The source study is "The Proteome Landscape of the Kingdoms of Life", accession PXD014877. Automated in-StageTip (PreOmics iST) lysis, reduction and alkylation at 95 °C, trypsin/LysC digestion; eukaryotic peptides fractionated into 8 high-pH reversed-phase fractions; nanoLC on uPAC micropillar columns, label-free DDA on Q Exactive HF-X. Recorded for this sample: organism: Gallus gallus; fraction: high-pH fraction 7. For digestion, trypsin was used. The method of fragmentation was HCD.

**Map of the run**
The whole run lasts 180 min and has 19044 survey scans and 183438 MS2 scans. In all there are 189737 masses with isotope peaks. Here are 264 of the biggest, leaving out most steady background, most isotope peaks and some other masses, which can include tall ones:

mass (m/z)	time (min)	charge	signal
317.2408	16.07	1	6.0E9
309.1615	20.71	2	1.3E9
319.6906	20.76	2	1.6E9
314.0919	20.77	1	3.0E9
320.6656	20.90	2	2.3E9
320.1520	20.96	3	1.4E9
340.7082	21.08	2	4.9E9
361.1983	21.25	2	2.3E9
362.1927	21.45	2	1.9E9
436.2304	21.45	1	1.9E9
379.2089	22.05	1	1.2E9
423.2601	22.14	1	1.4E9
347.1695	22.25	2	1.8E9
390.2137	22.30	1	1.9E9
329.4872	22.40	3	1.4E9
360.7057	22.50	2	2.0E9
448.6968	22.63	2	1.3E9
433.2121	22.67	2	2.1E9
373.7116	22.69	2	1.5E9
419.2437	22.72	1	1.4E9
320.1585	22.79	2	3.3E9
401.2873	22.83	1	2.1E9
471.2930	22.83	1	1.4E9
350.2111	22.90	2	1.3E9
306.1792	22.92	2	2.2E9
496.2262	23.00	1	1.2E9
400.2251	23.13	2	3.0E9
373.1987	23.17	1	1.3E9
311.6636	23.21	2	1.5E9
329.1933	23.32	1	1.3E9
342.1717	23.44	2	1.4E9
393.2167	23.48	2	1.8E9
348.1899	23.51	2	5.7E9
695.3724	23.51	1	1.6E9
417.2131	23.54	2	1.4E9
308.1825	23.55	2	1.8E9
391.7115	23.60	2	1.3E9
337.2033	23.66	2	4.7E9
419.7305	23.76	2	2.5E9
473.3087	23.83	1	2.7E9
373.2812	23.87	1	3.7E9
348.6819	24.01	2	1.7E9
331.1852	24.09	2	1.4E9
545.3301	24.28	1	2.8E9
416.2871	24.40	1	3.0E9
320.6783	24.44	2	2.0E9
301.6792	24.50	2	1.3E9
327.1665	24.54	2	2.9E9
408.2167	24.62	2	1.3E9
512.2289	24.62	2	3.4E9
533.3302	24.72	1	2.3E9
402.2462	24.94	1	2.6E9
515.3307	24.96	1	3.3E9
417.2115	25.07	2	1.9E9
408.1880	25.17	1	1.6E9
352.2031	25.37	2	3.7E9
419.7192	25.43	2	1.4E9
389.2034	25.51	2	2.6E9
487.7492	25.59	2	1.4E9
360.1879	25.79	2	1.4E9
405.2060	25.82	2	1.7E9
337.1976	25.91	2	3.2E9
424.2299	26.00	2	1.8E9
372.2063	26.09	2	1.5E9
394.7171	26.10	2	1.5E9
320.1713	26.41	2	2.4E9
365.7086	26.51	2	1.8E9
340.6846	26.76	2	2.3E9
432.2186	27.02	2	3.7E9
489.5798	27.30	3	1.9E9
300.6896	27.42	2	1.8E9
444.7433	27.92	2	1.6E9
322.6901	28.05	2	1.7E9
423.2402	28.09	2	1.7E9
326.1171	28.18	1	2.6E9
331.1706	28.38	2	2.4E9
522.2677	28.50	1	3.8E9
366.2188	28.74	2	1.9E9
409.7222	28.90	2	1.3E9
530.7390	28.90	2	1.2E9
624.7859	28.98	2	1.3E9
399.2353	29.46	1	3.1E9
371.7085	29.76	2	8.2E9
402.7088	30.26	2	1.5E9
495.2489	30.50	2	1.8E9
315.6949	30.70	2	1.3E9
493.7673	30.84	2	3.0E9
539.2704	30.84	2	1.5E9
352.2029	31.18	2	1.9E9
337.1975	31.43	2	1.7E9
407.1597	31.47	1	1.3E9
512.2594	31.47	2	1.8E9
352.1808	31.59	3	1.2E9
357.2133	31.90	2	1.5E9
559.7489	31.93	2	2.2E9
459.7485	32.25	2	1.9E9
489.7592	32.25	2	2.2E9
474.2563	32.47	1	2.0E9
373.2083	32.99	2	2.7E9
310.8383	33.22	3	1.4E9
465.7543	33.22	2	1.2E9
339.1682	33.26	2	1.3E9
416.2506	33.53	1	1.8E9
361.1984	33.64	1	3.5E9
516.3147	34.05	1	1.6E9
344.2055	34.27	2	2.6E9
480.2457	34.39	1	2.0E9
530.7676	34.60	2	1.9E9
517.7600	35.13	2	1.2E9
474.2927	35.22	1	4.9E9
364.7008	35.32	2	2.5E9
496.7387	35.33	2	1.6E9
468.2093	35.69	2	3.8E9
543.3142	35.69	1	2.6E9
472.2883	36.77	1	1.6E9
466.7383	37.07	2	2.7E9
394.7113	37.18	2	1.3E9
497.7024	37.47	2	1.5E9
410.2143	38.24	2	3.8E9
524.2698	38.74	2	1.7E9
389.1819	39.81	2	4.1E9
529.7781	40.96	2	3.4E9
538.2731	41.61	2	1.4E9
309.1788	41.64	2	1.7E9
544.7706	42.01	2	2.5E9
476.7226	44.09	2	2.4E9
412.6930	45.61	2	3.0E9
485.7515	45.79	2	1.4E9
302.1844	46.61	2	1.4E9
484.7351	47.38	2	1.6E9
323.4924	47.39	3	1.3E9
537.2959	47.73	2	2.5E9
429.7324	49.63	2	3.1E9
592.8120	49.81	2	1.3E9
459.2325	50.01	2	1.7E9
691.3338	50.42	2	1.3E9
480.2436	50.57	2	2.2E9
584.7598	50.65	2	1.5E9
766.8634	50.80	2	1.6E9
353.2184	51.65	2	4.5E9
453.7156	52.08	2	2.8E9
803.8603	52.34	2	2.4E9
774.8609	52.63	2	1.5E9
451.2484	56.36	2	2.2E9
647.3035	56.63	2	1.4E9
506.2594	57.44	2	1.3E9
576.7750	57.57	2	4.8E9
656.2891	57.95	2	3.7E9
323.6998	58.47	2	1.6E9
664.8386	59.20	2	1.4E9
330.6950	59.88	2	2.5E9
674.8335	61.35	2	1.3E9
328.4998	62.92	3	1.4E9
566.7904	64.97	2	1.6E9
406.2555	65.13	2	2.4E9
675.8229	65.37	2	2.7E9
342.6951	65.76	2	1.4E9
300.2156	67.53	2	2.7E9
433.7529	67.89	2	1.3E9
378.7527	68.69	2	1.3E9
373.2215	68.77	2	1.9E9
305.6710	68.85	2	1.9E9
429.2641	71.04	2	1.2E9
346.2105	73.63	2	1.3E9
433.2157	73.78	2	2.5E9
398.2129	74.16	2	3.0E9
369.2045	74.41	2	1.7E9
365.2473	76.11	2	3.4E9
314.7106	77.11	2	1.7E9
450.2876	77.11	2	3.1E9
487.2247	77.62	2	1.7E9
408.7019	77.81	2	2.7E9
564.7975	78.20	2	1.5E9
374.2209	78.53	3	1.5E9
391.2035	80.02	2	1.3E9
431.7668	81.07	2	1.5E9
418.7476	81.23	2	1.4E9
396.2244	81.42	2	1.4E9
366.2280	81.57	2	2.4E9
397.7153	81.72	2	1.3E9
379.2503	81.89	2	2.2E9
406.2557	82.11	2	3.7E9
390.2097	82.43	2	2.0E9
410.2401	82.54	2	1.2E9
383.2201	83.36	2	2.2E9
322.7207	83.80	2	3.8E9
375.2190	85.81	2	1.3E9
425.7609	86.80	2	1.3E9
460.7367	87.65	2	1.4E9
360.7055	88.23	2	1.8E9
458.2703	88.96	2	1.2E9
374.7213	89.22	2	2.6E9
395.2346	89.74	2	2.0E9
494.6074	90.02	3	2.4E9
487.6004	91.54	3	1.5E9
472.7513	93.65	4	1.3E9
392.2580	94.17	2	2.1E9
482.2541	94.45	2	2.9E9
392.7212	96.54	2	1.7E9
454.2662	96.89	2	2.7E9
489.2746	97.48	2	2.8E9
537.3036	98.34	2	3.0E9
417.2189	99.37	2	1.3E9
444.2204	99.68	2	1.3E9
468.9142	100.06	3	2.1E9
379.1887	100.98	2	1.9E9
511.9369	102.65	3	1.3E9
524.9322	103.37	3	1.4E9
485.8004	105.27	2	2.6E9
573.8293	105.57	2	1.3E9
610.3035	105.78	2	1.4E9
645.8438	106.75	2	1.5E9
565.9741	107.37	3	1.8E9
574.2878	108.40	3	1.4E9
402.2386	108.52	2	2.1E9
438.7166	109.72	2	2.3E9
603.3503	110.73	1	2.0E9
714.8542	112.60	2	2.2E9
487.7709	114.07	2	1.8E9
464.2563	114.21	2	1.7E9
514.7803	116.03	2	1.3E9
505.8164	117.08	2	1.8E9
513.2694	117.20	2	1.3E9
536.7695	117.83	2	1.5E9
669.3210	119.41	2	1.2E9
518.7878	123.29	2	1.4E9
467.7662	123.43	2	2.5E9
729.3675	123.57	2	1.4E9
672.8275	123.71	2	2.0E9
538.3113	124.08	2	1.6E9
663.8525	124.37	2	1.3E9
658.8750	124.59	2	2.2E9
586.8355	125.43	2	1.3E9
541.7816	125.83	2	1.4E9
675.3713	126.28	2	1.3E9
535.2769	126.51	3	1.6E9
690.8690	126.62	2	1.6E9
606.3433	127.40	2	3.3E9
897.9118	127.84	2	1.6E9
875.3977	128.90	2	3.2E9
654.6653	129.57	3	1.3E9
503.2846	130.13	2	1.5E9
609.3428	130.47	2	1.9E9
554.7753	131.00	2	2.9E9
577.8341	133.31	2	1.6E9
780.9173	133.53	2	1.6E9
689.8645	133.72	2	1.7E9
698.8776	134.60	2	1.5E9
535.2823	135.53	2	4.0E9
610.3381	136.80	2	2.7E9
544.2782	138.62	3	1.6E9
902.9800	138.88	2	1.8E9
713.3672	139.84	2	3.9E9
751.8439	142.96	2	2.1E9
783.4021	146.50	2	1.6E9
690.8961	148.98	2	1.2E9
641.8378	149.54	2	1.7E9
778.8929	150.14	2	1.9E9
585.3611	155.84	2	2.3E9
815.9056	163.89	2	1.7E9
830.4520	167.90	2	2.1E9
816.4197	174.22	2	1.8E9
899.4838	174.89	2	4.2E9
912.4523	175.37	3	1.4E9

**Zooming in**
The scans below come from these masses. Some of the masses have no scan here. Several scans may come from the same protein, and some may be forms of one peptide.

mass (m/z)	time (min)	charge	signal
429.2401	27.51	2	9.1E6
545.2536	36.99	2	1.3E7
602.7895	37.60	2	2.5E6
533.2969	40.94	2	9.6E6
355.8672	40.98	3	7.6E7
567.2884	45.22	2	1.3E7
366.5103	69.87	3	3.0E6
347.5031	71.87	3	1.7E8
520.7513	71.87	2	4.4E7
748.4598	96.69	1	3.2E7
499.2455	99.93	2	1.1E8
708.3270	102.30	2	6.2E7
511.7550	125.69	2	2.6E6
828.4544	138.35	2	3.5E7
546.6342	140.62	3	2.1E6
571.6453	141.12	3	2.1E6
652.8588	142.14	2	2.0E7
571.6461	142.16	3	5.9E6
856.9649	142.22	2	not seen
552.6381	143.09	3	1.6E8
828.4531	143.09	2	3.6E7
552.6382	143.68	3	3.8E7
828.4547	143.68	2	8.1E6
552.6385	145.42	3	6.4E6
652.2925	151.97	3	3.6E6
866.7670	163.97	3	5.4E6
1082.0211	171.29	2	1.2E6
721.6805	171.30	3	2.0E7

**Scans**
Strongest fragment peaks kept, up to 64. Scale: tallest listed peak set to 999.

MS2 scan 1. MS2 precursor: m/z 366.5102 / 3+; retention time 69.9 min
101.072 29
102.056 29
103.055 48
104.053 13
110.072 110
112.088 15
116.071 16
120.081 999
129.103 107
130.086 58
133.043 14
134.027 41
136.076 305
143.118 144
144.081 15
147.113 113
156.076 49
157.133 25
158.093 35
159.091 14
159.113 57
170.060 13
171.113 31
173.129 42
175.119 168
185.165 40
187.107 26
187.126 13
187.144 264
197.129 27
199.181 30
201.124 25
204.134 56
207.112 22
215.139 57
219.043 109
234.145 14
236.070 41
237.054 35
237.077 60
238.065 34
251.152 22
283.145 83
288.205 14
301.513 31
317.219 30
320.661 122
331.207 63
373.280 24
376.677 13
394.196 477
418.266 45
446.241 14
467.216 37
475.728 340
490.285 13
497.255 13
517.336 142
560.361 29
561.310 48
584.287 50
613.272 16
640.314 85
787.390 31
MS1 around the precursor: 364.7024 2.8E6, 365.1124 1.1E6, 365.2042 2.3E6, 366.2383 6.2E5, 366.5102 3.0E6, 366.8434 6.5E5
Labelled peaks: y(1) at 175.119 | y(3) at 331.207 | y(4) at 446.241 | y(5) at 640.314 | y(5)++ at 320.661 | y(6) at 787.390 | y(6)++ at 394.196 | y(7)++ at 475.728 | y(1)-NH3 at 158.093 | y(7)-NH3++ at 467.216 | a(2) at 283.145 | imm H at 110.072 | imm R-NH3 at 112.088 | imm F at 120.081 | imm Y at 136.076
Putative IDs:
1) FYFH[Carbamidomethyl]DGVR - 75%
Protein: Importin-5 (IPO5, A0A8V0XP15), if the peptide is right

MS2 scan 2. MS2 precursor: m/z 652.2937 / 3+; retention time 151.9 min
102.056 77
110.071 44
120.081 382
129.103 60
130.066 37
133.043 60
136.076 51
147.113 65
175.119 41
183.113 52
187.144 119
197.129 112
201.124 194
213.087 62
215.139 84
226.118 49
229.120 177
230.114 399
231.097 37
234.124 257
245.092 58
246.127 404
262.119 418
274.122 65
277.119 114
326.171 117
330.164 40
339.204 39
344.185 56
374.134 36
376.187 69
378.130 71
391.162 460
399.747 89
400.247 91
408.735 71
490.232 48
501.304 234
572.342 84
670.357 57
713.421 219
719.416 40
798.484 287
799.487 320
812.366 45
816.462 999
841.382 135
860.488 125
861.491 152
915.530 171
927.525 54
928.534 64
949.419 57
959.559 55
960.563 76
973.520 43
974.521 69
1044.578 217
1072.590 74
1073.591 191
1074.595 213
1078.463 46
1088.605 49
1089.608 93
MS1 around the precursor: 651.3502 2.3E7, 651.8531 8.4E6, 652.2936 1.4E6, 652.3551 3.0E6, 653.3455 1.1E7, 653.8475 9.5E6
Labelled peaks: y(1) at 147.113 | y(7) at 812.366 | y(8) at 949.419 | y(9) at 1078.463 | y(14)++ at 841.382 | b(2) at 274.122 | y(1)-H2O at 129.103 | a(1) at 133.043 | a(2) at 246.127 | imm E at 102.056 | imm H at 110.071 | imm F at 120.081
Putative IDs:
1) C[Carbamidomethyl]IFDDIIEHC[Carbamidomethyl]SPSSFK - 75%
Protein: Importin-5 (IPO5, A0A8V0XP15), if the peptide is right

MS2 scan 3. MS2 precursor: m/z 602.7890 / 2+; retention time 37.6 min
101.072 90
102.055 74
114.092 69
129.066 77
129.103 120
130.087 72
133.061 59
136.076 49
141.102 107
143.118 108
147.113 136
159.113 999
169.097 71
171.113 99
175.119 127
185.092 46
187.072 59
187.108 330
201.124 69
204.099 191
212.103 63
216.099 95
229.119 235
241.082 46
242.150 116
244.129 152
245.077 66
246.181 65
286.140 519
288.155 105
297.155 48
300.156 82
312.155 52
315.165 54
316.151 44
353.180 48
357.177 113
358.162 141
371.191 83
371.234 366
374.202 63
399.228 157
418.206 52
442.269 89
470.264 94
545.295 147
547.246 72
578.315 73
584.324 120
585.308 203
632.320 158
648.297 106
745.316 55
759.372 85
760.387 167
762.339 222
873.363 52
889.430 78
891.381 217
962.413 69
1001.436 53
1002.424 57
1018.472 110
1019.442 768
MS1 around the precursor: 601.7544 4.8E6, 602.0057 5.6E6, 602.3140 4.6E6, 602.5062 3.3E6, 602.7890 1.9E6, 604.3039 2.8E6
Labelled peaks: y(1) at 147.113 | y(5) at 545.295 | y(8) at 760.387 | y(9) at 889.430 | y(10) at 1018.472 | b(2) at 187.108 | b(3) at 316.151 | y(1)-H2O at 129.103 | y(1)-NH3 at 130.087 | b(2)-H2O at 169.097 | a(2) at 159.113 | a(3) at 288.155 | internal GAS at 216.099 | internal PVD at 312.155 | internal VEE at 358.162 | imm E at 102.055
Putative IDs:
1) SVEEGASPVDSK - 99%
Protein: Tankyrase 1 binding protein 1 (TNKS1BP1, A0A8V1A0V8)

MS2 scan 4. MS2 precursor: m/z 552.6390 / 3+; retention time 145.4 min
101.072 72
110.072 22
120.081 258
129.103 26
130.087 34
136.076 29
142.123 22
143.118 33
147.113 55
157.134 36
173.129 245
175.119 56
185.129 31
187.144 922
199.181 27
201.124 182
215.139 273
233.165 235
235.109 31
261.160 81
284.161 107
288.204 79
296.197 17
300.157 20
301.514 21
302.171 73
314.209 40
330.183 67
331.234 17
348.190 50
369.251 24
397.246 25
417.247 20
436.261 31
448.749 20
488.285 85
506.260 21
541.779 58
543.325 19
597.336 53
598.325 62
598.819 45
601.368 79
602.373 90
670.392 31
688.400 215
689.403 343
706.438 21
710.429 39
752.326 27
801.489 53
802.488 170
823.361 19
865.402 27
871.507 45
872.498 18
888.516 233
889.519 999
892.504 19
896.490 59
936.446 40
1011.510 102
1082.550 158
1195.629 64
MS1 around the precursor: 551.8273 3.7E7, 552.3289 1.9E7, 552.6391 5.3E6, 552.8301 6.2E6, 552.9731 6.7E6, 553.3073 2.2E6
Labelled peaks: y(1) at 147.113 | y(3) at 331.234 | y(5) at 597.336 | y(6) at 710.429 | y(8) at 896.490 | y(8)++ at 448.749 | y(9) at 1011.510 | y(9)++ at 506.260 | y(10) at 1082.550 | y(10)++ at 541.779 | y(11) at 1195.629 | y(11)++ at 598.325 | b(2) at 261.160 | b(3) at 348.190 | b(11)++ at 598.819 | y(1)-H2O at 129.103 | y(1)-NH3 at 130.087 | y(3)-NH3 at 314.209 | b(3)-H2O at 330.183 | a(2) at 233.165 | internal IAD at 300.157 | imm H at 110.072 | imm F at 120.081
Putative IDs:
1) IFSIIADGEIHEAIK - 99%
Protein: Importin-5 (IPO5, A0A8V0XP15)
Probable co-eluting peptide: TLSLSLAELR, 2+, precursor 551.83. Ions: y(1) at 175.119 | b(2) at 215.139 | y(2) at 288.204 | b(3) at 302.171 | y(3) at 417.247 | y(4) at 488.285 | y(5) at 601.368 | y(6) at 688.400 | y(7) at 801.489 | y(8) at 888.516

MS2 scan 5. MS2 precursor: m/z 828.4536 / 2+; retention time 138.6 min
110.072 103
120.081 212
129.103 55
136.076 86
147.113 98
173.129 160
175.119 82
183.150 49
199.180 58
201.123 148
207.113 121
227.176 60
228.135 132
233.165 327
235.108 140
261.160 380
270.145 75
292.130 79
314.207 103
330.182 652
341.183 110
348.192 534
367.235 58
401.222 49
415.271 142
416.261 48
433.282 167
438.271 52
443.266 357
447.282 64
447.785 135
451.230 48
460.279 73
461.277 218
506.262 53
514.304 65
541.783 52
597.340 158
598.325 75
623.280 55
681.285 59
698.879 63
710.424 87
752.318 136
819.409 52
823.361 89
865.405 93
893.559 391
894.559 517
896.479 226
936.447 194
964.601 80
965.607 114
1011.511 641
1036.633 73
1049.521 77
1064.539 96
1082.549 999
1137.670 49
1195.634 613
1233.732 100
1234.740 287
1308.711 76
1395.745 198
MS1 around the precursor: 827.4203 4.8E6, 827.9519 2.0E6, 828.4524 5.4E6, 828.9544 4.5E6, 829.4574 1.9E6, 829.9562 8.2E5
The same neutral mass as scan 4, in a different charge state, but 7 min earlier. Shared peaks include scan 4's y(6), y(8), y(9), y(9)++, y(10), y(10)++, y(11) and y(11)++.
Labelled peaks: y(1) at 147.113 | y(4) at 460.279 | y(5) at 597.340 | y(6) at 710.424 | y(8) at 896.479 | y(9) at 1011.511 | y(9)++ at 506.262 | y(10) at 1082.549 | y(10)++ at 541.783 | y(11) at 1195.634 | y(11)++ at 598.325 | y(12) at 1308.711 | y(13) at 1395.745 | b(2) at 261.160 | b(3) at 348.192 | b(4) at 461.277 | y(1)-H2O at 129.103 | y(3)-NH3 at 314.207 | y(10)-H2O at 1064.539 | b(3)-H2O at 330.182 | b(4)-H2O at 443.266 | a(2) at 233.165 | a(4) at 433.282 | internal SI-CO at 173.129 | internal II-CO at 199.180 | internal SI at 201.123 | internal II at 227.176 | internal IHEA at 451.230 | imm H at 110.072 | imm F at 120.081
Putative IDs:
1) IFSIIADGEIHEAIK - 99%
Protein: Importin-5 (IPO5, A0A8V0XP15)
Probable co-eluting peptide: SFGEPTAAPPAVLLQR, 2+, precursor 827.45. Ions: y(1) at 175.119 | b(2) at 235.108 | b(3) at 292.130 | y(3) at 416.261 | y(8) at 893.559 | y(9) at 964.601 | y(12) at 1233.732

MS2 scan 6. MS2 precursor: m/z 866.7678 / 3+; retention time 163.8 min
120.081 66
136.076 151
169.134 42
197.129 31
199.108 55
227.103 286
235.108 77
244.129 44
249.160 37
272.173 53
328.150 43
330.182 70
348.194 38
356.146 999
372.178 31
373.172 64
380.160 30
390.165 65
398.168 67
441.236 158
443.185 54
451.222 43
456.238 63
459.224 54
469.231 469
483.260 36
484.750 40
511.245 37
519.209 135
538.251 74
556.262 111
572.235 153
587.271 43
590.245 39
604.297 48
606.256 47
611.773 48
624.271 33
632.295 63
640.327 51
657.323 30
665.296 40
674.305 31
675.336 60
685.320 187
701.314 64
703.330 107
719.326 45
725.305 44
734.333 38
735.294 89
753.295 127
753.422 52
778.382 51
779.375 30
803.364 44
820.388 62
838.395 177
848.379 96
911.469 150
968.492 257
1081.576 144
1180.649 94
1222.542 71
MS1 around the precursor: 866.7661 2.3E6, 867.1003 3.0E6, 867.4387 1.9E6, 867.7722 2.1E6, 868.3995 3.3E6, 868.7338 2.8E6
Labelled peaks: y(2) at 272.173 | y(8) at 911.469 | y(8)++ at 456.238 | y(9) at 968.492 | y(9)++ at 484.750 | y(10) at 1081.576 | y(11) at 1180.649 | b(5) at 665.296 | b(6) at 778.382 | b(10) at 1222.542 | a(2) at 249.160 | imm Y at 136.076
Putative IDs:
1) YLC[Carbamidomethyl]DLIESNNPVVLGPNNSNLPR - 90%
Protein: Importin-5 (IPO5, A0A8V0XP15)

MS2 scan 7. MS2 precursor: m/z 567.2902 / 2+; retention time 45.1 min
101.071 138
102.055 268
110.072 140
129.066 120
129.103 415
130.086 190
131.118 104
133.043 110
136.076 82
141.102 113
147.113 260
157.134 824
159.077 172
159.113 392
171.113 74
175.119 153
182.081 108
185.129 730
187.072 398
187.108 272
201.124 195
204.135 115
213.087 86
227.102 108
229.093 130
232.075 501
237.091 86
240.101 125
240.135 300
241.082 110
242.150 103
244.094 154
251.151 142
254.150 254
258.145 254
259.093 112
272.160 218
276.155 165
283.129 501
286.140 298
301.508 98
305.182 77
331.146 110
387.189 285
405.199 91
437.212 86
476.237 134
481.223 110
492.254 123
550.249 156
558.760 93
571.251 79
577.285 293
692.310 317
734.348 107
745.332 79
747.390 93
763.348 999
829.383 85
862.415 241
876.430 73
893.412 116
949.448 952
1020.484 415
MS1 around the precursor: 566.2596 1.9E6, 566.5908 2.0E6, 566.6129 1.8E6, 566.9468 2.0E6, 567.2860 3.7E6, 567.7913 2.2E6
Labelled peaks: y(1) at 147.113 | y(2) at 276.155 | y(3) at 405.199 | y(4) at 476.237 | y(5) at 577.285 | y(6) at 692.310 | y(7) at 763.348 | y(8) at 862.415 | y(9) at 949.448 | y(10) at 1020.484 | b(2) at 185.129 | b(3) at 272.160 | y(1)-H2O at 129.103 | y(1)-NH3 at 130.086 | y(2)-H2O at 258.145 | y(3)-H2O at 387.189 | y(7)-H2O at 745.332 | b(3)-H2O at 254.150 | a(2) at 157.134 | internal AS at 159.077 | internal SV-CO at 159.113 | internal VA at 171.113 | internal AD at 187.072 | internal SV at 187.108 | internal EE-H2O at 241.082 | internal EE at 259.093 | internal VAD at 286.140 | imm E at 102.055
Putative IDs:
1) IASVADTAEEK - 99%
Protein: Importin-5 (IPO5, A0A8V0XP15)

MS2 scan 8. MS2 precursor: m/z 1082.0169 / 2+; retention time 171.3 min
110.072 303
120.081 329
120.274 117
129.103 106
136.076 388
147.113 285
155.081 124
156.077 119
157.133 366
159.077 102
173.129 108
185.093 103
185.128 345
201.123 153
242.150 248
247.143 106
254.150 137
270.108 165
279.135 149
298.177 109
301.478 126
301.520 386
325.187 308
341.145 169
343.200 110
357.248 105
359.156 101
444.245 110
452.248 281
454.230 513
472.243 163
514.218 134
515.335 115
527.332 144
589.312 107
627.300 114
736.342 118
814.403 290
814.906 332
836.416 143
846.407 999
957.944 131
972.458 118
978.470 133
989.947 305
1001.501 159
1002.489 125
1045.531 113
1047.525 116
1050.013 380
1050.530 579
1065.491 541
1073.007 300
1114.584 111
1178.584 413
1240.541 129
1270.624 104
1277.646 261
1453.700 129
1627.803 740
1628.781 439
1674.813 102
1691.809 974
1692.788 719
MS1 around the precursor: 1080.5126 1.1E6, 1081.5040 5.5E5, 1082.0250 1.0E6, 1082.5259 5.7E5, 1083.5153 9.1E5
Labelled peaks: y(1) at 147.113 | y(4) at 452.248 | y(5) at 589.312 | y(6) at 736.342 | y(8) at 978.470 | y(9) at 1065.491 | y(10) at 1178.584 | y(11) at 1277.646 | y(15) at 1691.809 | y(15)++ at 846.407 | y(18)++ at 989.947 | b(2) at 185.128 | b(3) at 242.150 | b(4) at 343.200 | b(5) at 472.243 | y(1)-H2O at 129.103 | y(2)-NH3 at 201.123 | y(9)-CH4SO at 1001.501 | y(10)-CH4SO at 1114.584 | y(15)-CH4SO at 1627.803 | y(15)-CH4SO++ at 814.403 | b(4)-H2O at 325.187 | b(5)-H2O at 454.230 | a(2) at 157.133 | a(5) at 444.245 | precursor-CH4SO++ at 1050.013 | precursor-H2O++ at 1073.007 | internal GT at 159.077 | internal PDSDVL at 627.300 | imm H at 110.072 | imm F at 120.081 | y(15)-CH4SO++ M+1 at 814.906
Putative IDs:
1) AIGTEPDSDVLSEIM[Oxidation]HSFAK - 99%
Protein: Importin-5 (IPO5, A0A8V0XP15)

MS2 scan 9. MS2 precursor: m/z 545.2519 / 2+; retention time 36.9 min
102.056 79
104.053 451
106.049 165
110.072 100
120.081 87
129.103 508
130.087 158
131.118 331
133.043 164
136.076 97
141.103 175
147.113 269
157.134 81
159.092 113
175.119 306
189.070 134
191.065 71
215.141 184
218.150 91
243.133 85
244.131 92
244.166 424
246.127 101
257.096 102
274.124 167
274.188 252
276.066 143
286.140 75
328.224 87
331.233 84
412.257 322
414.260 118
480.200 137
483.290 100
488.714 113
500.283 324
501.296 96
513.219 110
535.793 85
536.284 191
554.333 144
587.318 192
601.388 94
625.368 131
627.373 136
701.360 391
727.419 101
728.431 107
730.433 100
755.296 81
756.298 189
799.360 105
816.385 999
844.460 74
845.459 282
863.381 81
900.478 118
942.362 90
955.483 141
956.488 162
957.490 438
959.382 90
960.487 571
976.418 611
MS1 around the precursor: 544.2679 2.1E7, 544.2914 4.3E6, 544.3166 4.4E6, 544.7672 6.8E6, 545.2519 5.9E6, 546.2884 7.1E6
Labelled peaks: y(1) at 175.119 | y(2) at 274.188 | y(4) at 500.283 | y(5) at 587.318 | y(6) at 701.360 | y(7) at 816.385 | y(8) at 976.418 | y(8)++ at 488.714 | b(2) at 274.124 | y(7)-NH3 at 799.360 | y(8)-NH3 at 959.382 | y(8)-NH3++ at 480.200 | a(2) at 246.127 | imm E at 102.056 | imm C(cam) at 133.043
Putative IDs:
1) IC[Carbamidomethyl]DNSPEVR - 99%
Protein: Importin-5 (IPO5, A0A8V0XP15)

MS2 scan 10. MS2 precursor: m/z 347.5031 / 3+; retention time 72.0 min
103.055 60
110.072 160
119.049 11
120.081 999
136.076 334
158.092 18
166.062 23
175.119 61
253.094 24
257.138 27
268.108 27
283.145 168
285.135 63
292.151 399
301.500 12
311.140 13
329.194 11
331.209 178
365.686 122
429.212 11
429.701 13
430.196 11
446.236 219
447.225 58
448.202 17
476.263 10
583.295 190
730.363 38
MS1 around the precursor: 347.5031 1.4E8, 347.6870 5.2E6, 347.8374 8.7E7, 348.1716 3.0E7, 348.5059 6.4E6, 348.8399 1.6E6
Labelled peaks: y(1) at 175.119 | y(3) at 331.209 | y(4) at 446.236 | y(5) at 583.295 | y(5)++ at 292.151 | y(6) at 730.363 | y(6)++ at 365.686 | b(2) at 311.140 | y(1)-NH3 at 158.092 | y(4)-NH3 at 429.212 | a(2) at 283.145 | internal HD at 253.094 | internal FH-CO at 257.138 | internal FH at 285.135 | imm H at 110.072 | imm F at 120.081 | imm Y at 136.076
Putative IDs:
1) FYFHDGVR - 99%
Protein: Importin-5 (IPO5, A0A8V0XP15)

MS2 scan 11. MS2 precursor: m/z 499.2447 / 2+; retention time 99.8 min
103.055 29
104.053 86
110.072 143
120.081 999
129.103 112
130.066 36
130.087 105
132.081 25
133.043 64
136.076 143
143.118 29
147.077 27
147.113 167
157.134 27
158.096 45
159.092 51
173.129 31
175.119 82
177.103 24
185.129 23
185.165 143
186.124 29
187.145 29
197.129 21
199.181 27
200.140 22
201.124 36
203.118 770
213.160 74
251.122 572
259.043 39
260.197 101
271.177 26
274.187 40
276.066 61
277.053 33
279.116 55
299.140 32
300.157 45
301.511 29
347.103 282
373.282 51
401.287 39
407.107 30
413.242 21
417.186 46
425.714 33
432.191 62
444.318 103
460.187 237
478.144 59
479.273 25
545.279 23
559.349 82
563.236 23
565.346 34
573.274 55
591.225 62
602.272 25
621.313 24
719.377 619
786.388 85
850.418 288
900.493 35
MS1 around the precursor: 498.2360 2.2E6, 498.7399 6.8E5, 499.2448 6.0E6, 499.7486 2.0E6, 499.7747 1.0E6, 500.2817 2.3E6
Labelled peaks: y(1) at 147.113 | y(2) at 260.197 | y(3) at 373.282 | y(4) at 444.318 | y(5) at 559.349 | y(6) at 719.377 | y(7) at 850.418 | y(7)++ at 425.714 | b(2) at 279.116 | y(1)-H2O at 129.103 | y(1)-NH3 at 130.087 | a(2) at 251.122 | internal AL-CO at 157.134 | internal AL at 185.129 | internal C[Carbamidomethyl]D at 276.066 | internal DAL at 300.157 | internal C[Carbamidomethyl]DA at 347.103 | internal MC[Carbamidomethyl]D at 407.107 | internal DALI at 413.242 | internal C[Carbamidomethyl]DAL at 460.187 | internal MC[Carbamidomethyl]DA at 478.144 | imm M at 104.053 | imm F at 120.081 | imm C(cam) at 133.043
Putative IDs:
1) FMC[Carbamidomethyl]DALIK - 99%
Protein: Importin-5 (IPO5, A0A8V0XP15)

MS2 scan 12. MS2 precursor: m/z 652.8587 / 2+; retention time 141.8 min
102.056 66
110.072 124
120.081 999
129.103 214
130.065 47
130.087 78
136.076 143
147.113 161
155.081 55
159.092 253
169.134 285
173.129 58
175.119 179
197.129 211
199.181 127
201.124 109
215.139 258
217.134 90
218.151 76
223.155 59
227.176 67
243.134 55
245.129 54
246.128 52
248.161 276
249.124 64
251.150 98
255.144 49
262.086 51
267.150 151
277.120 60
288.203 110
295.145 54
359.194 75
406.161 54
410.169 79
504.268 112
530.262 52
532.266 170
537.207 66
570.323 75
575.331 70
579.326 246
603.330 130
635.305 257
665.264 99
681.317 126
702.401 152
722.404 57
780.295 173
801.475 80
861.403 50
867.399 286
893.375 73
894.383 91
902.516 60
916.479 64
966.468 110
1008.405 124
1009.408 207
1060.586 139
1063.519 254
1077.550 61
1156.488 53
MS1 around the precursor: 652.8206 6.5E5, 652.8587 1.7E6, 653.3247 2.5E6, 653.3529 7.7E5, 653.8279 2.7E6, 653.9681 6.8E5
Labelled peaks: y(1) at 147.113 | y(2) at 218.151 | y(6) at 702.401 | y(7) at 801.475 | y(8) at 902.516 | y(10) at 1060.586 | y(11)++ at 579.326 | b(2) at 245.129 | b(8) at 861.403 | y(1)-H2O at 129.103 | y(1)-NH3 at 130.087 | y(2)-NH3 at 201.124 | y(11)-H2O++ at 570.323 | a(2) at 217.134 | internal GTTV at 359.194 | imm E at 102.056 | imm F at 120.081
Putative IDs:
1) FPGTTVEEILAK - 98%
Protein: Tankyrase 1 binding protein 1 (TNKS1BP1, A0A8V1A0V8)

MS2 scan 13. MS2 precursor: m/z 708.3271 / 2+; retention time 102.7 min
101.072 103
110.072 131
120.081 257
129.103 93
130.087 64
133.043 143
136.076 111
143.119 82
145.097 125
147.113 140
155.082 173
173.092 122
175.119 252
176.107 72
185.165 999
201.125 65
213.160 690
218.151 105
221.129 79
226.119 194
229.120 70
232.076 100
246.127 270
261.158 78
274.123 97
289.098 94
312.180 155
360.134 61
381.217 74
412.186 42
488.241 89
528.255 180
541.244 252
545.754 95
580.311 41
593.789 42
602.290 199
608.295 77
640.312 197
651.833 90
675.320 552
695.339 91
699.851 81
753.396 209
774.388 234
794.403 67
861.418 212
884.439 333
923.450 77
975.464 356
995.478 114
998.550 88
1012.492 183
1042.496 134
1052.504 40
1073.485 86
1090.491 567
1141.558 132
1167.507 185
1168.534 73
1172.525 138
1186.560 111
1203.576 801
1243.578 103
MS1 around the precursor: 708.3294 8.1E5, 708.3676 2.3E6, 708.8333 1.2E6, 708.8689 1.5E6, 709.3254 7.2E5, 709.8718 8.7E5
Labelled peaks: y(1) at 147.113 | y(2) at 218.151 | y(3) at 381.217 | y(4) at 541.244 | y(5) at 640.312 | y(6) at 753.396 | y(7) at 884.439 | y(8) at 1012.492 | y(9) at 1172.525 | b(2) at 173.092 | y(1)-H2O at 129.103 | y(1)-NH3 at 130.087 | y(2)-NH3 at 201.125 | y(8)-NH3 at 995.478 | b(2)-H2O at 155.082 | b(3)-H2O at 226.119 | a(2) at 145.097 | internal AC[Carbamidomethyl]Q at 360.134 | imm Q at 101.072 | imm C(cam) at 133.043 | imm Y at 136.076
Putative IDs:
1) ATAC[Carbamidomethyl]QMLVC[Carbamidomethyl]YAK - 99%
Protein: Importin-5 (IPO5, A0A8V0XP15)

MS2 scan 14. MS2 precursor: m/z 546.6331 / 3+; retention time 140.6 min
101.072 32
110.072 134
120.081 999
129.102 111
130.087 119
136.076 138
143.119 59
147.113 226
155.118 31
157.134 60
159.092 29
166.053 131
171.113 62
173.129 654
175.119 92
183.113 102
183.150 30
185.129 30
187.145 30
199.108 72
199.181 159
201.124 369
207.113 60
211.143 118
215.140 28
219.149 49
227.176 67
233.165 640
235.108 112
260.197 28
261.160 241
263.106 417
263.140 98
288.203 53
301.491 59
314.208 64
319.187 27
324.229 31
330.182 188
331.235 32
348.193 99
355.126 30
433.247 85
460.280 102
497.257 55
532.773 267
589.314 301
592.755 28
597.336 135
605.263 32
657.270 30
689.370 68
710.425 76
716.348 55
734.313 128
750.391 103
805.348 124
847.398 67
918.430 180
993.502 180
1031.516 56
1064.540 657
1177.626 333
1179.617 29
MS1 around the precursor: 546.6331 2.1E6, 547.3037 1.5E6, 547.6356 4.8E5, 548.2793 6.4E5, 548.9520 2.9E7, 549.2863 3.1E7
Relative to scan 5, the neutral mass is about 18.02 Da lighter. The peaks in common include scan 5's b(2), b(3), y(1), y(4), y(5) and y(6). Moved by the same mass, divided by the ion's charge: scan 5's y(9) to 993.502, y(9)++ to 497.257, y(10) to 1064.540, y(10)++ to 532.773, y(11) to 1177.626.
Labelled peaks: y(1) at 147.113 | y(2) at 260.197 | y(3) at 331.235 | y(4) at 460.280 | y(5) at 597.336 | y(6) at 710.425 | y(9) at 993.502 | y(9)++ at 497.257 | y(10) at 1064.540 | y(10)++ at 532.773 | y(11) at 1177.626 | y(11)++ at 589.314 | y(13)++ at 689.370 | b(2) at 261.160 | b(3) at 348.193 | y(1)-H2O at 129.102 | y(1)-NH3 at 130.087 | y(3)-NH3 at 314.208 | b(3)-H2O at 330.182 | a(2) at 233.165 | internal IA-CO at 157.134 | internal SI-CO at 173.129 | internal SI-H2O at 183.113 | internal IA at 185.129 | internal II-CO at 199.181 | internal SI at 201.124 | internal FS-CO at 207.113 | internal II at 227.176 | internal FS at 235.108 | internal AD[Dehydrated]GE at 355.126 | imm H at 110.072 | imm F at 120.081
Putative IDs:
1) IFSIIAD[Dehydrated]GEIHEAIK - 70%
2) IFSIIADGE[Dehydrated]IHEAIK - 20%
Too few site-determining ions to place the modification firmly.
Protein: Importin-5 (IPO5, A0A8V0XP15)

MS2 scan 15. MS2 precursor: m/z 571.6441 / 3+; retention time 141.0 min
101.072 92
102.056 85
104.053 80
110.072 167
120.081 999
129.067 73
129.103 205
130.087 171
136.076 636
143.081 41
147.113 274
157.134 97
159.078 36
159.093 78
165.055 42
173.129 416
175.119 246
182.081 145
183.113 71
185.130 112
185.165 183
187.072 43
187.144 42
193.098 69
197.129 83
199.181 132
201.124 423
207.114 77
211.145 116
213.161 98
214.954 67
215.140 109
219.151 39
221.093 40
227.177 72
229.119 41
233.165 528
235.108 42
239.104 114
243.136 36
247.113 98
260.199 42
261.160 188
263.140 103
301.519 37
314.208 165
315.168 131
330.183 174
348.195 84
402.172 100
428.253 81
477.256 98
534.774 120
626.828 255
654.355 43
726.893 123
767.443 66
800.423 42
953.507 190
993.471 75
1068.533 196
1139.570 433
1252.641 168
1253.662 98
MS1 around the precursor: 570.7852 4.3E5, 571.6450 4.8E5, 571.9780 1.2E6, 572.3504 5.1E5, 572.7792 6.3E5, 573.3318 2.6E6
Against scan 4, this peptide measures about 57.02 Da heavier. Shared peaks include that scan's b(2), b(3) and y(1). Moved by the same mass, divided by the ion's charge: that scan's y(5) to 654.355, y(6) to 767.443, y(8) to 953.507, y(8)++ to 477.256, y(9) to 1068.533.
Labelled peaks: y(1) at 147.113 | y(2) at 260.199 | y(5) at 654.355 | y(6) at 767.443 | y(8) at 953.507 | y(8)++ at 477.256 | y(9) at 1068.533 | y(9)++ at 534.774 | y(10) at 1139.570 | y(11) at 1252.641 | y(11)++ at 626.828 | y(13)++ at 726.893 | y(14)++ at 800.423 | b(2) at 261.160 | b(3) at 348.195 | b(11) at 1253.662 | y(1)-H2O at 129.103 | y(1)-NH3 at 130.087 | y(3)-NH3 at 314.208 | b(3)-H2O at 330.183 | a(2) at 233.165 | internal IA-CO at 157.134 | internal AD-CO at 159.078 | internal SI-CO at 173.129 | internal SI-H2O at 183.113 | internal IA at 185.130 | internal AD at 187.072 | internal II-CO at 199.181 | internal SI at 201.124 | internal FS-CO at 207.114 | internal EI-CO at 215.140 | internal II at 227.177 | internal FS at 235.108 | internal EI at 243.136 | imm E at 102.056 | imm H at 110.072 | imm F at 120.081
Putative IDs:
1) IFSIIADGEIH[Carbamidomethyl]EAIK - 60%
2) IFSIIADGEIHE[Carbamidomethyl]AIK - 15%
Too few site-determining ions to place the modification firmly.
Protein: Importin-5 (IPO5, A0A8V0XP15), if the peptide is right

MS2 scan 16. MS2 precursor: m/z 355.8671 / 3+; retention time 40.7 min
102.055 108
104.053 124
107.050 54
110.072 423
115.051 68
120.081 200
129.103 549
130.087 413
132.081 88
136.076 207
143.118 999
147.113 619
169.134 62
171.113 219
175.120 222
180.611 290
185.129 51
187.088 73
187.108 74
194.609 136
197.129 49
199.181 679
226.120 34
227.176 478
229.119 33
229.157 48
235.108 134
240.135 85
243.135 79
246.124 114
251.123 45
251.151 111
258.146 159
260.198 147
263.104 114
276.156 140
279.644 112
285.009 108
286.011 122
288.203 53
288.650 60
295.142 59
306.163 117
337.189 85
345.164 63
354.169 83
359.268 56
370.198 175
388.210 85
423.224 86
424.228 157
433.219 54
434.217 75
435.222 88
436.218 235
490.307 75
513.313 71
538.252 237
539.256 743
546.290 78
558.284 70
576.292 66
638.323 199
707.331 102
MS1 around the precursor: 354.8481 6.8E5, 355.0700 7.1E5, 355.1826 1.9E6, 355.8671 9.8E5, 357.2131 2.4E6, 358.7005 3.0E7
Labelled peaks: y(1) at 147.113 | y(2) at 260.198 | y(3) at 359.268 | y(4) at 490.307 | b(2) at 251.151 | b(3) at 388.210 | b(3)++ at 194.609 | b(5) at 576.292 | b(5)++ at 288.650 | b(6) at 707.331 | b(6)++ at 354.169 | y(1)-H2O at 129.103 | y(1)-NH3 at 130.087 | b(3)-H2O at 370.198 | b(4)-H2O++ at 229.119 | b(5)-H2O at 558.284 | b(5)-H2O++ at 279.644 | b(6)-H2O++ at 345.164 | imm M at 104.053 | imm H at 110.072
Putative IDs:
1) HLHSTMVIK - 99%
Protein: Importin-5 (IPO5, A0A8V0XP15)

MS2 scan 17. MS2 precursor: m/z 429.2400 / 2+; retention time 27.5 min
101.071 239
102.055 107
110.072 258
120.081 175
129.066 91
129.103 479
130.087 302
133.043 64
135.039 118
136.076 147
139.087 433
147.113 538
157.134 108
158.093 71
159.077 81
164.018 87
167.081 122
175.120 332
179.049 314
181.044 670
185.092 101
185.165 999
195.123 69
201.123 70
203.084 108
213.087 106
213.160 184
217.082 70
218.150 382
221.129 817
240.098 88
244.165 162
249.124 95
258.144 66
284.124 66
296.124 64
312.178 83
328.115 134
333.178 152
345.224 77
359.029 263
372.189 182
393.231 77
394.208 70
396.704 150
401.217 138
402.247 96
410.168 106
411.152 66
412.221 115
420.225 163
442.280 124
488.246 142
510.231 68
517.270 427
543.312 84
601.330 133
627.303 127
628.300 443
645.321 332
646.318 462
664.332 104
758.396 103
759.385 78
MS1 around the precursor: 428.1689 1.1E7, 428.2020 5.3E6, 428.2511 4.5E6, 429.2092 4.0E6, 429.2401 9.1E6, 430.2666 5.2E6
Labelled peaks: y(1) at 147.113 | y(2) at 218.150 | y(3) at 333.178 | y(6) at 645.321 | b(2) at 213.160 | y(1)-H2O at 129.103 | y(1)-NH3 at 130.087 | y(2)-NH3 at 201.123 | y(4)-H2O at 412.221 | y(6)-NH3 at 628.300 | a(2) at 185.165 | internal PDA at 284.124 | imm Q at 101.071
Putative IDs:
1) VIQSPDAK - 95%
Protein: Importin-5 (IPO5, A0A8V0XP15)

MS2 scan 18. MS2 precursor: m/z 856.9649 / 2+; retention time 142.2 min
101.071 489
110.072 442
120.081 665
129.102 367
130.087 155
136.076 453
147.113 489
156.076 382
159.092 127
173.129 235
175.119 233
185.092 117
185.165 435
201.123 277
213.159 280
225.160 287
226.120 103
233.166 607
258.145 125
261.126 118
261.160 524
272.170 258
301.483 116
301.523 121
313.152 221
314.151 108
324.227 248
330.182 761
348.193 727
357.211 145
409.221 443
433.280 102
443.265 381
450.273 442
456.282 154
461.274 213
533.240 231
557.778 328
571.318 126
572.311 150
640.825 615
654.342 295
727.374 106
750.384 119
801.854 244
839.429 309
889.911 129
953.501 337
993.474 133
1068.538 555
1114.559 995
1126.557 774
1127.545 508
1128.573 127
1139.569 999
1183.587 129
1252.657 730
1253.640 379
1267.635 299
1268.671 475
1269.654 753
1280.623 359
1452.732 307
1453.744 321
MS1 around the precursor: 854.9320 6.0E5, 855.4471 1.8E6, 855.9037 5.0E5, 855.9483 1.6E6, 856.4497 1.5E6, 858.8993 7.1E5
Against scan 4, this peptide measures about 57.02 Da heavier. Shared peaks include that scan's b(2), b(3) and y(1). Shifted by that mass: that scan's y(8) to 953.501, y(9) to 1068.538, y(10) to 1139.569, y(11) to 1252.657.
Labelled peaks: y(1) at 147.113 | y(8) at 953.501 | y(9) at 1068.538 | y(10) at 1139.569 | y(11) at 1252.657 | b(2) at 261.160 | b(3) at 348.193 | b(4) at 461.274 | b(11) at 1253.640 | b(13) at 1453.744 | b(13)++ at 727.374 | y(1)-H2O at 129.102 | y(1)-NH3 at 130.087 | b(3)-H2O at 330.182 | b(4)-H2O at 443.265 | a(2) at 233.166 | a(4) at 433.280 | imm H at 110.072 | imm F at 120.081
Putative IDs:
1) IFSIIADGEIH[Carbamidomethyl]EAIK - 50%
2) IFSIIADGEIHE[Carbamidomethyl]AIK - 10%
3) IFSIIADGE[Carbamidomethyl]IHEAIK - 10%
Too few site-determining ions to place the modification firmly.
Protein: Importin-5 (IPO5, A0A8V0XP15), if the peptide is right

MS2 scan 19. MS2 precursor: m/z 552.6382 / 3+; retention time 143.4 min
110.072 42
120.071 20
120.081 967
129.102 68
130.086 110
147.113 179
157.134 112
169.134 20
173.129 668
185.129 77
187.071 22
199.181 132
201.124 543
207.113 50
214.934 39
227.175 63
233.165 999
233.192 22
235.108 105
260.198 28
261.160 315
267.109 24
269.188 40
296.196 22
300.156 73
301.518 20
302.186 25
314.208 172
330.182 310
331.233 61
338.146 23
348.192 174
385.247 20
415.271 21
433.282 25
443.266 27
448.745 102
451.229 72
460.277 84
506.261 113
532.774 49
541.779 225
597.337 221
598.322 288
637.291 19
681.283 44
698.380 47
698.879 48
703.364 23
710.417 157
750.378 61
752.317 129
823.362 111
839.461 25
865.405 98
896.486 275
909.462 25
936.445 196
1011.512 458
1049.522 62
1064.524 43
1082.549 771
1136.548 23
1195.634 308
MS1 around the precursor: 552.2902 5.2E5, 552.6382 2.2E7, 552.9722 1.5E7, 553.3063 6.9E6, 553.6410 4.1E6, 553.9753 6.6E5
Same neutral mass as scan 5, in a different charge state, but 5 min later. The peaks in common include scan 5's y(6), y(8), y(9), y(9)++, y(10), y(10)++, y(11) and y(11)++.
Labelled peaks: y(1) at 147.113 | y(2) at 260.198 | y(3) at 331.233 | y(4) at 460.277 | y(5) at 597.337 | y(6) at 710.417 | y(7) at 839.461 | y(8) at 896.486 | y(8)++ at 448.745 | y(9) at 1011.512 | y(9)++ at 506.261 | y(10) at 1082.549 | y(10)++ at 541.779 | y(11) at 1195.634 | y(11)++ at 598.322 | y(13)++ at 698.380 | b(2) at 261.160 | b(3) at 348.192 | y(1)-H2O at 129.102 | y(1)-NH3 at 130.086 | y(3)-NH3 at 314.208 | y(10)-H2O++ at 532.774 | b(3)-H2O at 330.182 | b(4)-H2O at 443.266 | a(2) at 233.165 | internal IA-CO at 157.134 | internal SI-CO at 173.129 | internal IA at 185.129 | internal AD at 187.071 | internal II-CO at 199.181 | internal SI at 201.124 | internal FS-CO at 207.113 | internal II at 227.175 | internal FS at 235.108 | internal HE at 267.109 | internal IAD at 300.156 | internal HEA at 338.146 | internal SIIA at 385.247 | internal IHEA at 451.229 | imm H at 110.072 | imm F at 120.081 | y(13)++ M+1 at 698.879
Putative IDs:
1) IFSIIADGEIHEAIK - 99%
Protein: Importin-5 (IPO5, A0A8V0XP15)

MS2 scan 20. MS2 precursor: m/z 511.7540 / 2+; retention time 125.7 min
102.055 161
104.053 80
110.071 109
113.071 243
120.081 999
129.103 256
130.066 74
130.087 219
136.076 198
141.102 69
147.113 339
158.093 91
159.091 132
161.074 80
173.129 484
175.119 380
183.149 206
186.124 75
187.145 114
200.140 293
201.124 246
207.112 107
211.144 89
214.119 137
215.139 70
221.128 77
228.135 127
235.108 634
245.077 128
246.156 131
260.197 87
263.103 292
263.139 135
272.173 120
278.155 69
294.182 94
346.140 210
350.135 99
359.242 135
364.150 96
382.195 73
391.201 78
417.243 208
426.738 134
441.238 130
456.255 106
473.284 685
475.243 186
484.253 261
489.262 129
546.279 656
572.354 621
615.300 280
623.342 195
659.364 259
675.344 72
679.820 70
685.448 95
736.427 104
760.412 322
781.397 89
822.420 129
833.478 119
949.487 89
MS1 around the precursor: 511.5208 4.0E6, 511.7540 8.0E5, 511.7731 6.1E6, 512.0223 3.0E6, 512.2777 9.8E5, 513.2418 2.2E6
Labelled peaks: y(1) at 175.119 | y(4) at 489.262 | y(5) at 546.279 | y(6) at 659.364 | y(7) at 760.412 | b(2) at 263.103 | b(3) at 364.150 | y(1)-NH3 at 158.093 | b(3)-H2O at 346.140 | a(2) at 235.108 | imm F at 120.081 | imm W at 159.091
Putative IDs:
1) DFTLGWAGR - 98%
Protein: Tankyrase 1 binding protein 1 (TNKS1BP1, A0A8V1A0V8)

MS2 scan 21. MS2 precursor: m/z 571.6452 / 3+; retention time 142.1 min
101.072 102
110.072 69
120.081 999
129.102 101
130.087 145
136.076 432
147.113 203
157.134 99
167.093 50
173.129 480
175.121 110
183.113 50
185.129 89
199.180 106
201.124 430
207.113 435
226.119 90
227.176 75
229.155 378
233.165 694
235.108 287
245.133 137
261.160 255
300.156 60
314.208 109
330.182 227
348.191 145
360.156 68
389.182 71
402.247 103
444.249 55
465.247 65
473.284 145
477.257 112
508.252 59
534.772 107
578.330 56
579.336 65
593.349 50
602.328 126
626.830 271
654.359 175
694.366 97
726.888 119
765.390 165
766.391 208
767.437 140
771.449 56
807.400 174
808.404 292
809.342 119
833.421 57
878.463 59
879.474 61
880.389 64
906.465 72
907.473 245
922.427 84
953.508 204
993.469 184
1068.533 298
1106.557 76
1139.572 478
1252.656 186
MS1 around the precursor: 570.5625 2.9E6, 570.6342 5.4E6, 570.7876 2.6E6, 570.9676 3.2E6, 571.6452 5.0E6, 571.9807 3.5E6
Compared with scan 4, this peptide measures about 57.02 Da heavier. Shared peaks include scan 4's b(2), b(3) and y(1). Moved by the same mass, divided by the ion's charge: that scan's y(5) to 654.359, y(6) to 767.437, y(8) to 953.508, y(8)++ to 477.257, y(9) to 1068.533.
Labelled peaks: y(1) at 147.113 | y(5) at 654.359 | y(6) at 767.437 | y(8) at 953.508 | y(8)++ at 477.257 | y(9) at 1068.533 | y(9)++ at 534.772 | y(10) at 1139.572 | y(11) at 1252.656 | y(11)++ at 626.830 | y(13)++ at 726.888 | b(2) at 261.160 | b(3) at 348.191 | y(1)-H2O at 129.102 | y(1)-NH3 at 130.087 | y(3)-NH3 at 314.208 | b(3)-H2O at 330.182 | a(2) at 233.165 | internal IA-CO at 157.134 | internal SI-CO at 173.129 | internal SI-H2O at 183.113 | internal IA at 185.129 | internal II-CO at 199.180 | internal SI at 201.124 | internal FS-CO at 207.113 | internal II at 227.176 | internal FS at 235.108 | internal IAD at 300.156 | internal IH[Carbamidomethyl]EA at 508.252 | imm H at 110.072 | imm F at 120.081
Putative IDs:
1) IFSIIADGEIH[Carbamidomethyl]EAIK - 60%
2) IFSIIADGEIHE[Carbamidomethyl]AIK - 15%
Too few site-determining ions to place the modification firmly.
Protein: Importin-5 (IPO5, A0A8V0XP15), if the peptide is right

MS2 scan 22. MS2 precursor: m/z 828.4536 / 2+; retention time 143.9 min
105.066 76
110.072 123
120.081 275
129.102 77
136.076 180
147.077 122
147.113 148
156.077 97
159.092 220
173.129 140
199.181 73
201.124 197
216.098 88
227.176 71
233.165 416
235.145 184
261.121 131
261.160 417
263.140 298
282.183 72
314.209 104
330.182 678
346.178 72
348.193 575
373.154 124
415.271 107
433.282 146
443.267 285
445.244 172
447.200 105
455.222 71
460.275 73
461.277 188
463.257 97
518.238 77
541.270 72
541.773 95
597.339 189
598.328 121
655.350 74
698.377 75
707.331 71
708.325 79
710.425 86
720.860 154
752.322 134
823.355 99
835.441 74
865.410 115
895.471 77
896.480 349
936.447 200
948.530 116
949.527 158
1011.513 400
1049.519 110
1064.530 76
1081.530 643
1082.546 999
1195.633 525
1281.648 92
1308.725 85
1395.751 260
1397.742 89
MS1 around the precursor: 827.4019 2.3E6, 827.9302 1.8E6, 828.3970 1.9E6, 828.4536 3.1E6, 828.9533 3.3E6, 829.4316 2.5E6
The same precursor as scan 5, but 5 min later. The peaks in common include that scan's y(8), y(9), y(10), y(10)++, y(11), y(11)++, y(12) and y(13).
Labelled peaks: y(1) at 147.113 | y(4) at 460.275 | y(5) at 597.339 | y(6) at 710.425 | y(8) at 896.480 | y(9) at 1011.513 | y(10) at 1082.546 | y(10)++ at 541.773 | y(11) at 1195.633 | y(11)++ at 598.328 | y(12) at 1308.725 | y(13) at 1395.751 | y(13)++ at 698.377 | b(2) at 261.160 | b(3) at 348.193 | b(4) at 461.277 | y(1)-H2O at 129.102 | y(3)-NH3 at 314.209 | y(10)-H2O at 1064.530 | b(3)-H2O at 330.182 | b(4)-H2O at 443.267 | a(2) at 233.165 | a(4) at 433.282 | internal SI-CO at 173.129 | internal II-CO at 199.181 | internal SI at 201.124 | internal II at 227.176 | imm H at 110.072 | imm F at 120.081
Putative IDs:
1) IFSIIADGEIHEAIK - 99%
Protein: Importin-5 (IPO5, A0A8V0XP15)

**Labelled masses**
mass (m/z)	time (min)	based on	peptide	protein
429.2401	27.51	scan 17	VIQSPDAK	IPO5
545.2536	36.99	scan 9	IC[Carbamidomethyl]DNSPEVR	IPO5
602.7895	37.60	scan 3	SVEEGASPVDSK	TNKS1BP1
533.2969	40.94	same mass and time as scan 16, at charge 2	HLHSTMVIK	IPO5
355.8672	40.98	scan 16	HLHSTMVIK	IPO5
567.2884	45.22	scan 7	IASVADTAEEK	IPO5
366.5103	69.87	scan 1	FYFH[Carbamidomethyl]DGVR (uncertain)	IPO5, if the peptide is right
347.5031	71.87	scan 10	FYFHDGVR	IPO5
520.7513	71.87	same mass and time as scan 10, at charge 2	FYFHDGVR	IPO5
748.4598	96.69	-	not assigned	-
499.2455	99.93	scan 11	FMC[Carbamidomethyl]DALIK	IPO5
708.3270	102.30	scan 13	ATAC[Carbamidomethyl]QMLVC[Carbamidomethyl]YAK	IPO5
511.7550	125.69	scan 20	DFTLGWAGR	TNKS1BP1
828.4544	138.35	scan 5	IFSIIADGEIHEAIK	IPO5
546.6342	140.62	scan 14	IFSIIAD[Dehydrated]GEIHEAIK (site uncertain)	IPO5
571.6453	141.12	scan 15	IFSIIADGEIH[Carbamidomethyl]EAIK (uncertain)	IPO5, if the peptide is right
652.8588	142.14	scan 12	FPGTTVEEILAK	TNKS1BP1
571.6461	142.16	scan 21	IFSIIADGEIH[Carbamidomethyl]EAIK (uncertain)	IPO5, if the peptide is right
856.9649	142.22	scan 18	IFSIIADGEIH[Carbamidomethyl]EAIK (uncertain)	IPO5, if the peptide is right
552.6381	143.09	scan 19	IFSIIADGEIHEAIK	IPO5
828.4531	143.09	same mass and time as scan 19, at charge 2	IFSIIADGEIHEAIK	IPO5
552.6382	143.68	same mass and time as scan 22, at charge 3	IFSIIADGEIHEAIK	IPO5
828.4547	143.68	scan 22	IFSIIADGEIHEAIK	IPO5
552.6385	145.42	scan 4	IFSIIADGEIHEAIK	IPO5
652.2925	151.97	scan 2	C[Carbamidomethyl]IFDDIIEHC[Carbamidomethyl]SPSSFK (uncertain)	IPO5, if the peptide is right
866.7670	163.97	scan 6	YLC[Carbamidomethyl]DLIESNNPVVLGPNNSNLPR	IPO5
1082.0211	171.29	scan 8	AIGTEPDSDVLSEIM[Oxidation]HSFAK	IPO5
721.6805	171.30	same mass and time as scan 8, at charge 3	AIGTEPDSDVLSEIM[Oxidation]HSFAK	IPO5

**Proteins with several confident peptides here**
- Scans 3, 12 and 20: 3 peptides of Tankyrase 1 binding protein 1 (TNKS1BP1, A0A8V1A0V8). These scans cover residues 196-207, 942-950 and 1640-1651 of its 1706 residues.
- Scans 4, 5, 6, 7, 8, 9, 10, 11, 13, 14, 16, 17, 19 and 22: 10 peptides of Importin-5 (IPO5, A0A8V0XP15). These scans cover residues 550-558, 578-588, 741-752, 775-782, 810-837, 976-984, 1016-1023 and 1077-1114 of its 1159 residues. Scans 1, 2, 15, 18 and 21 may belong here too.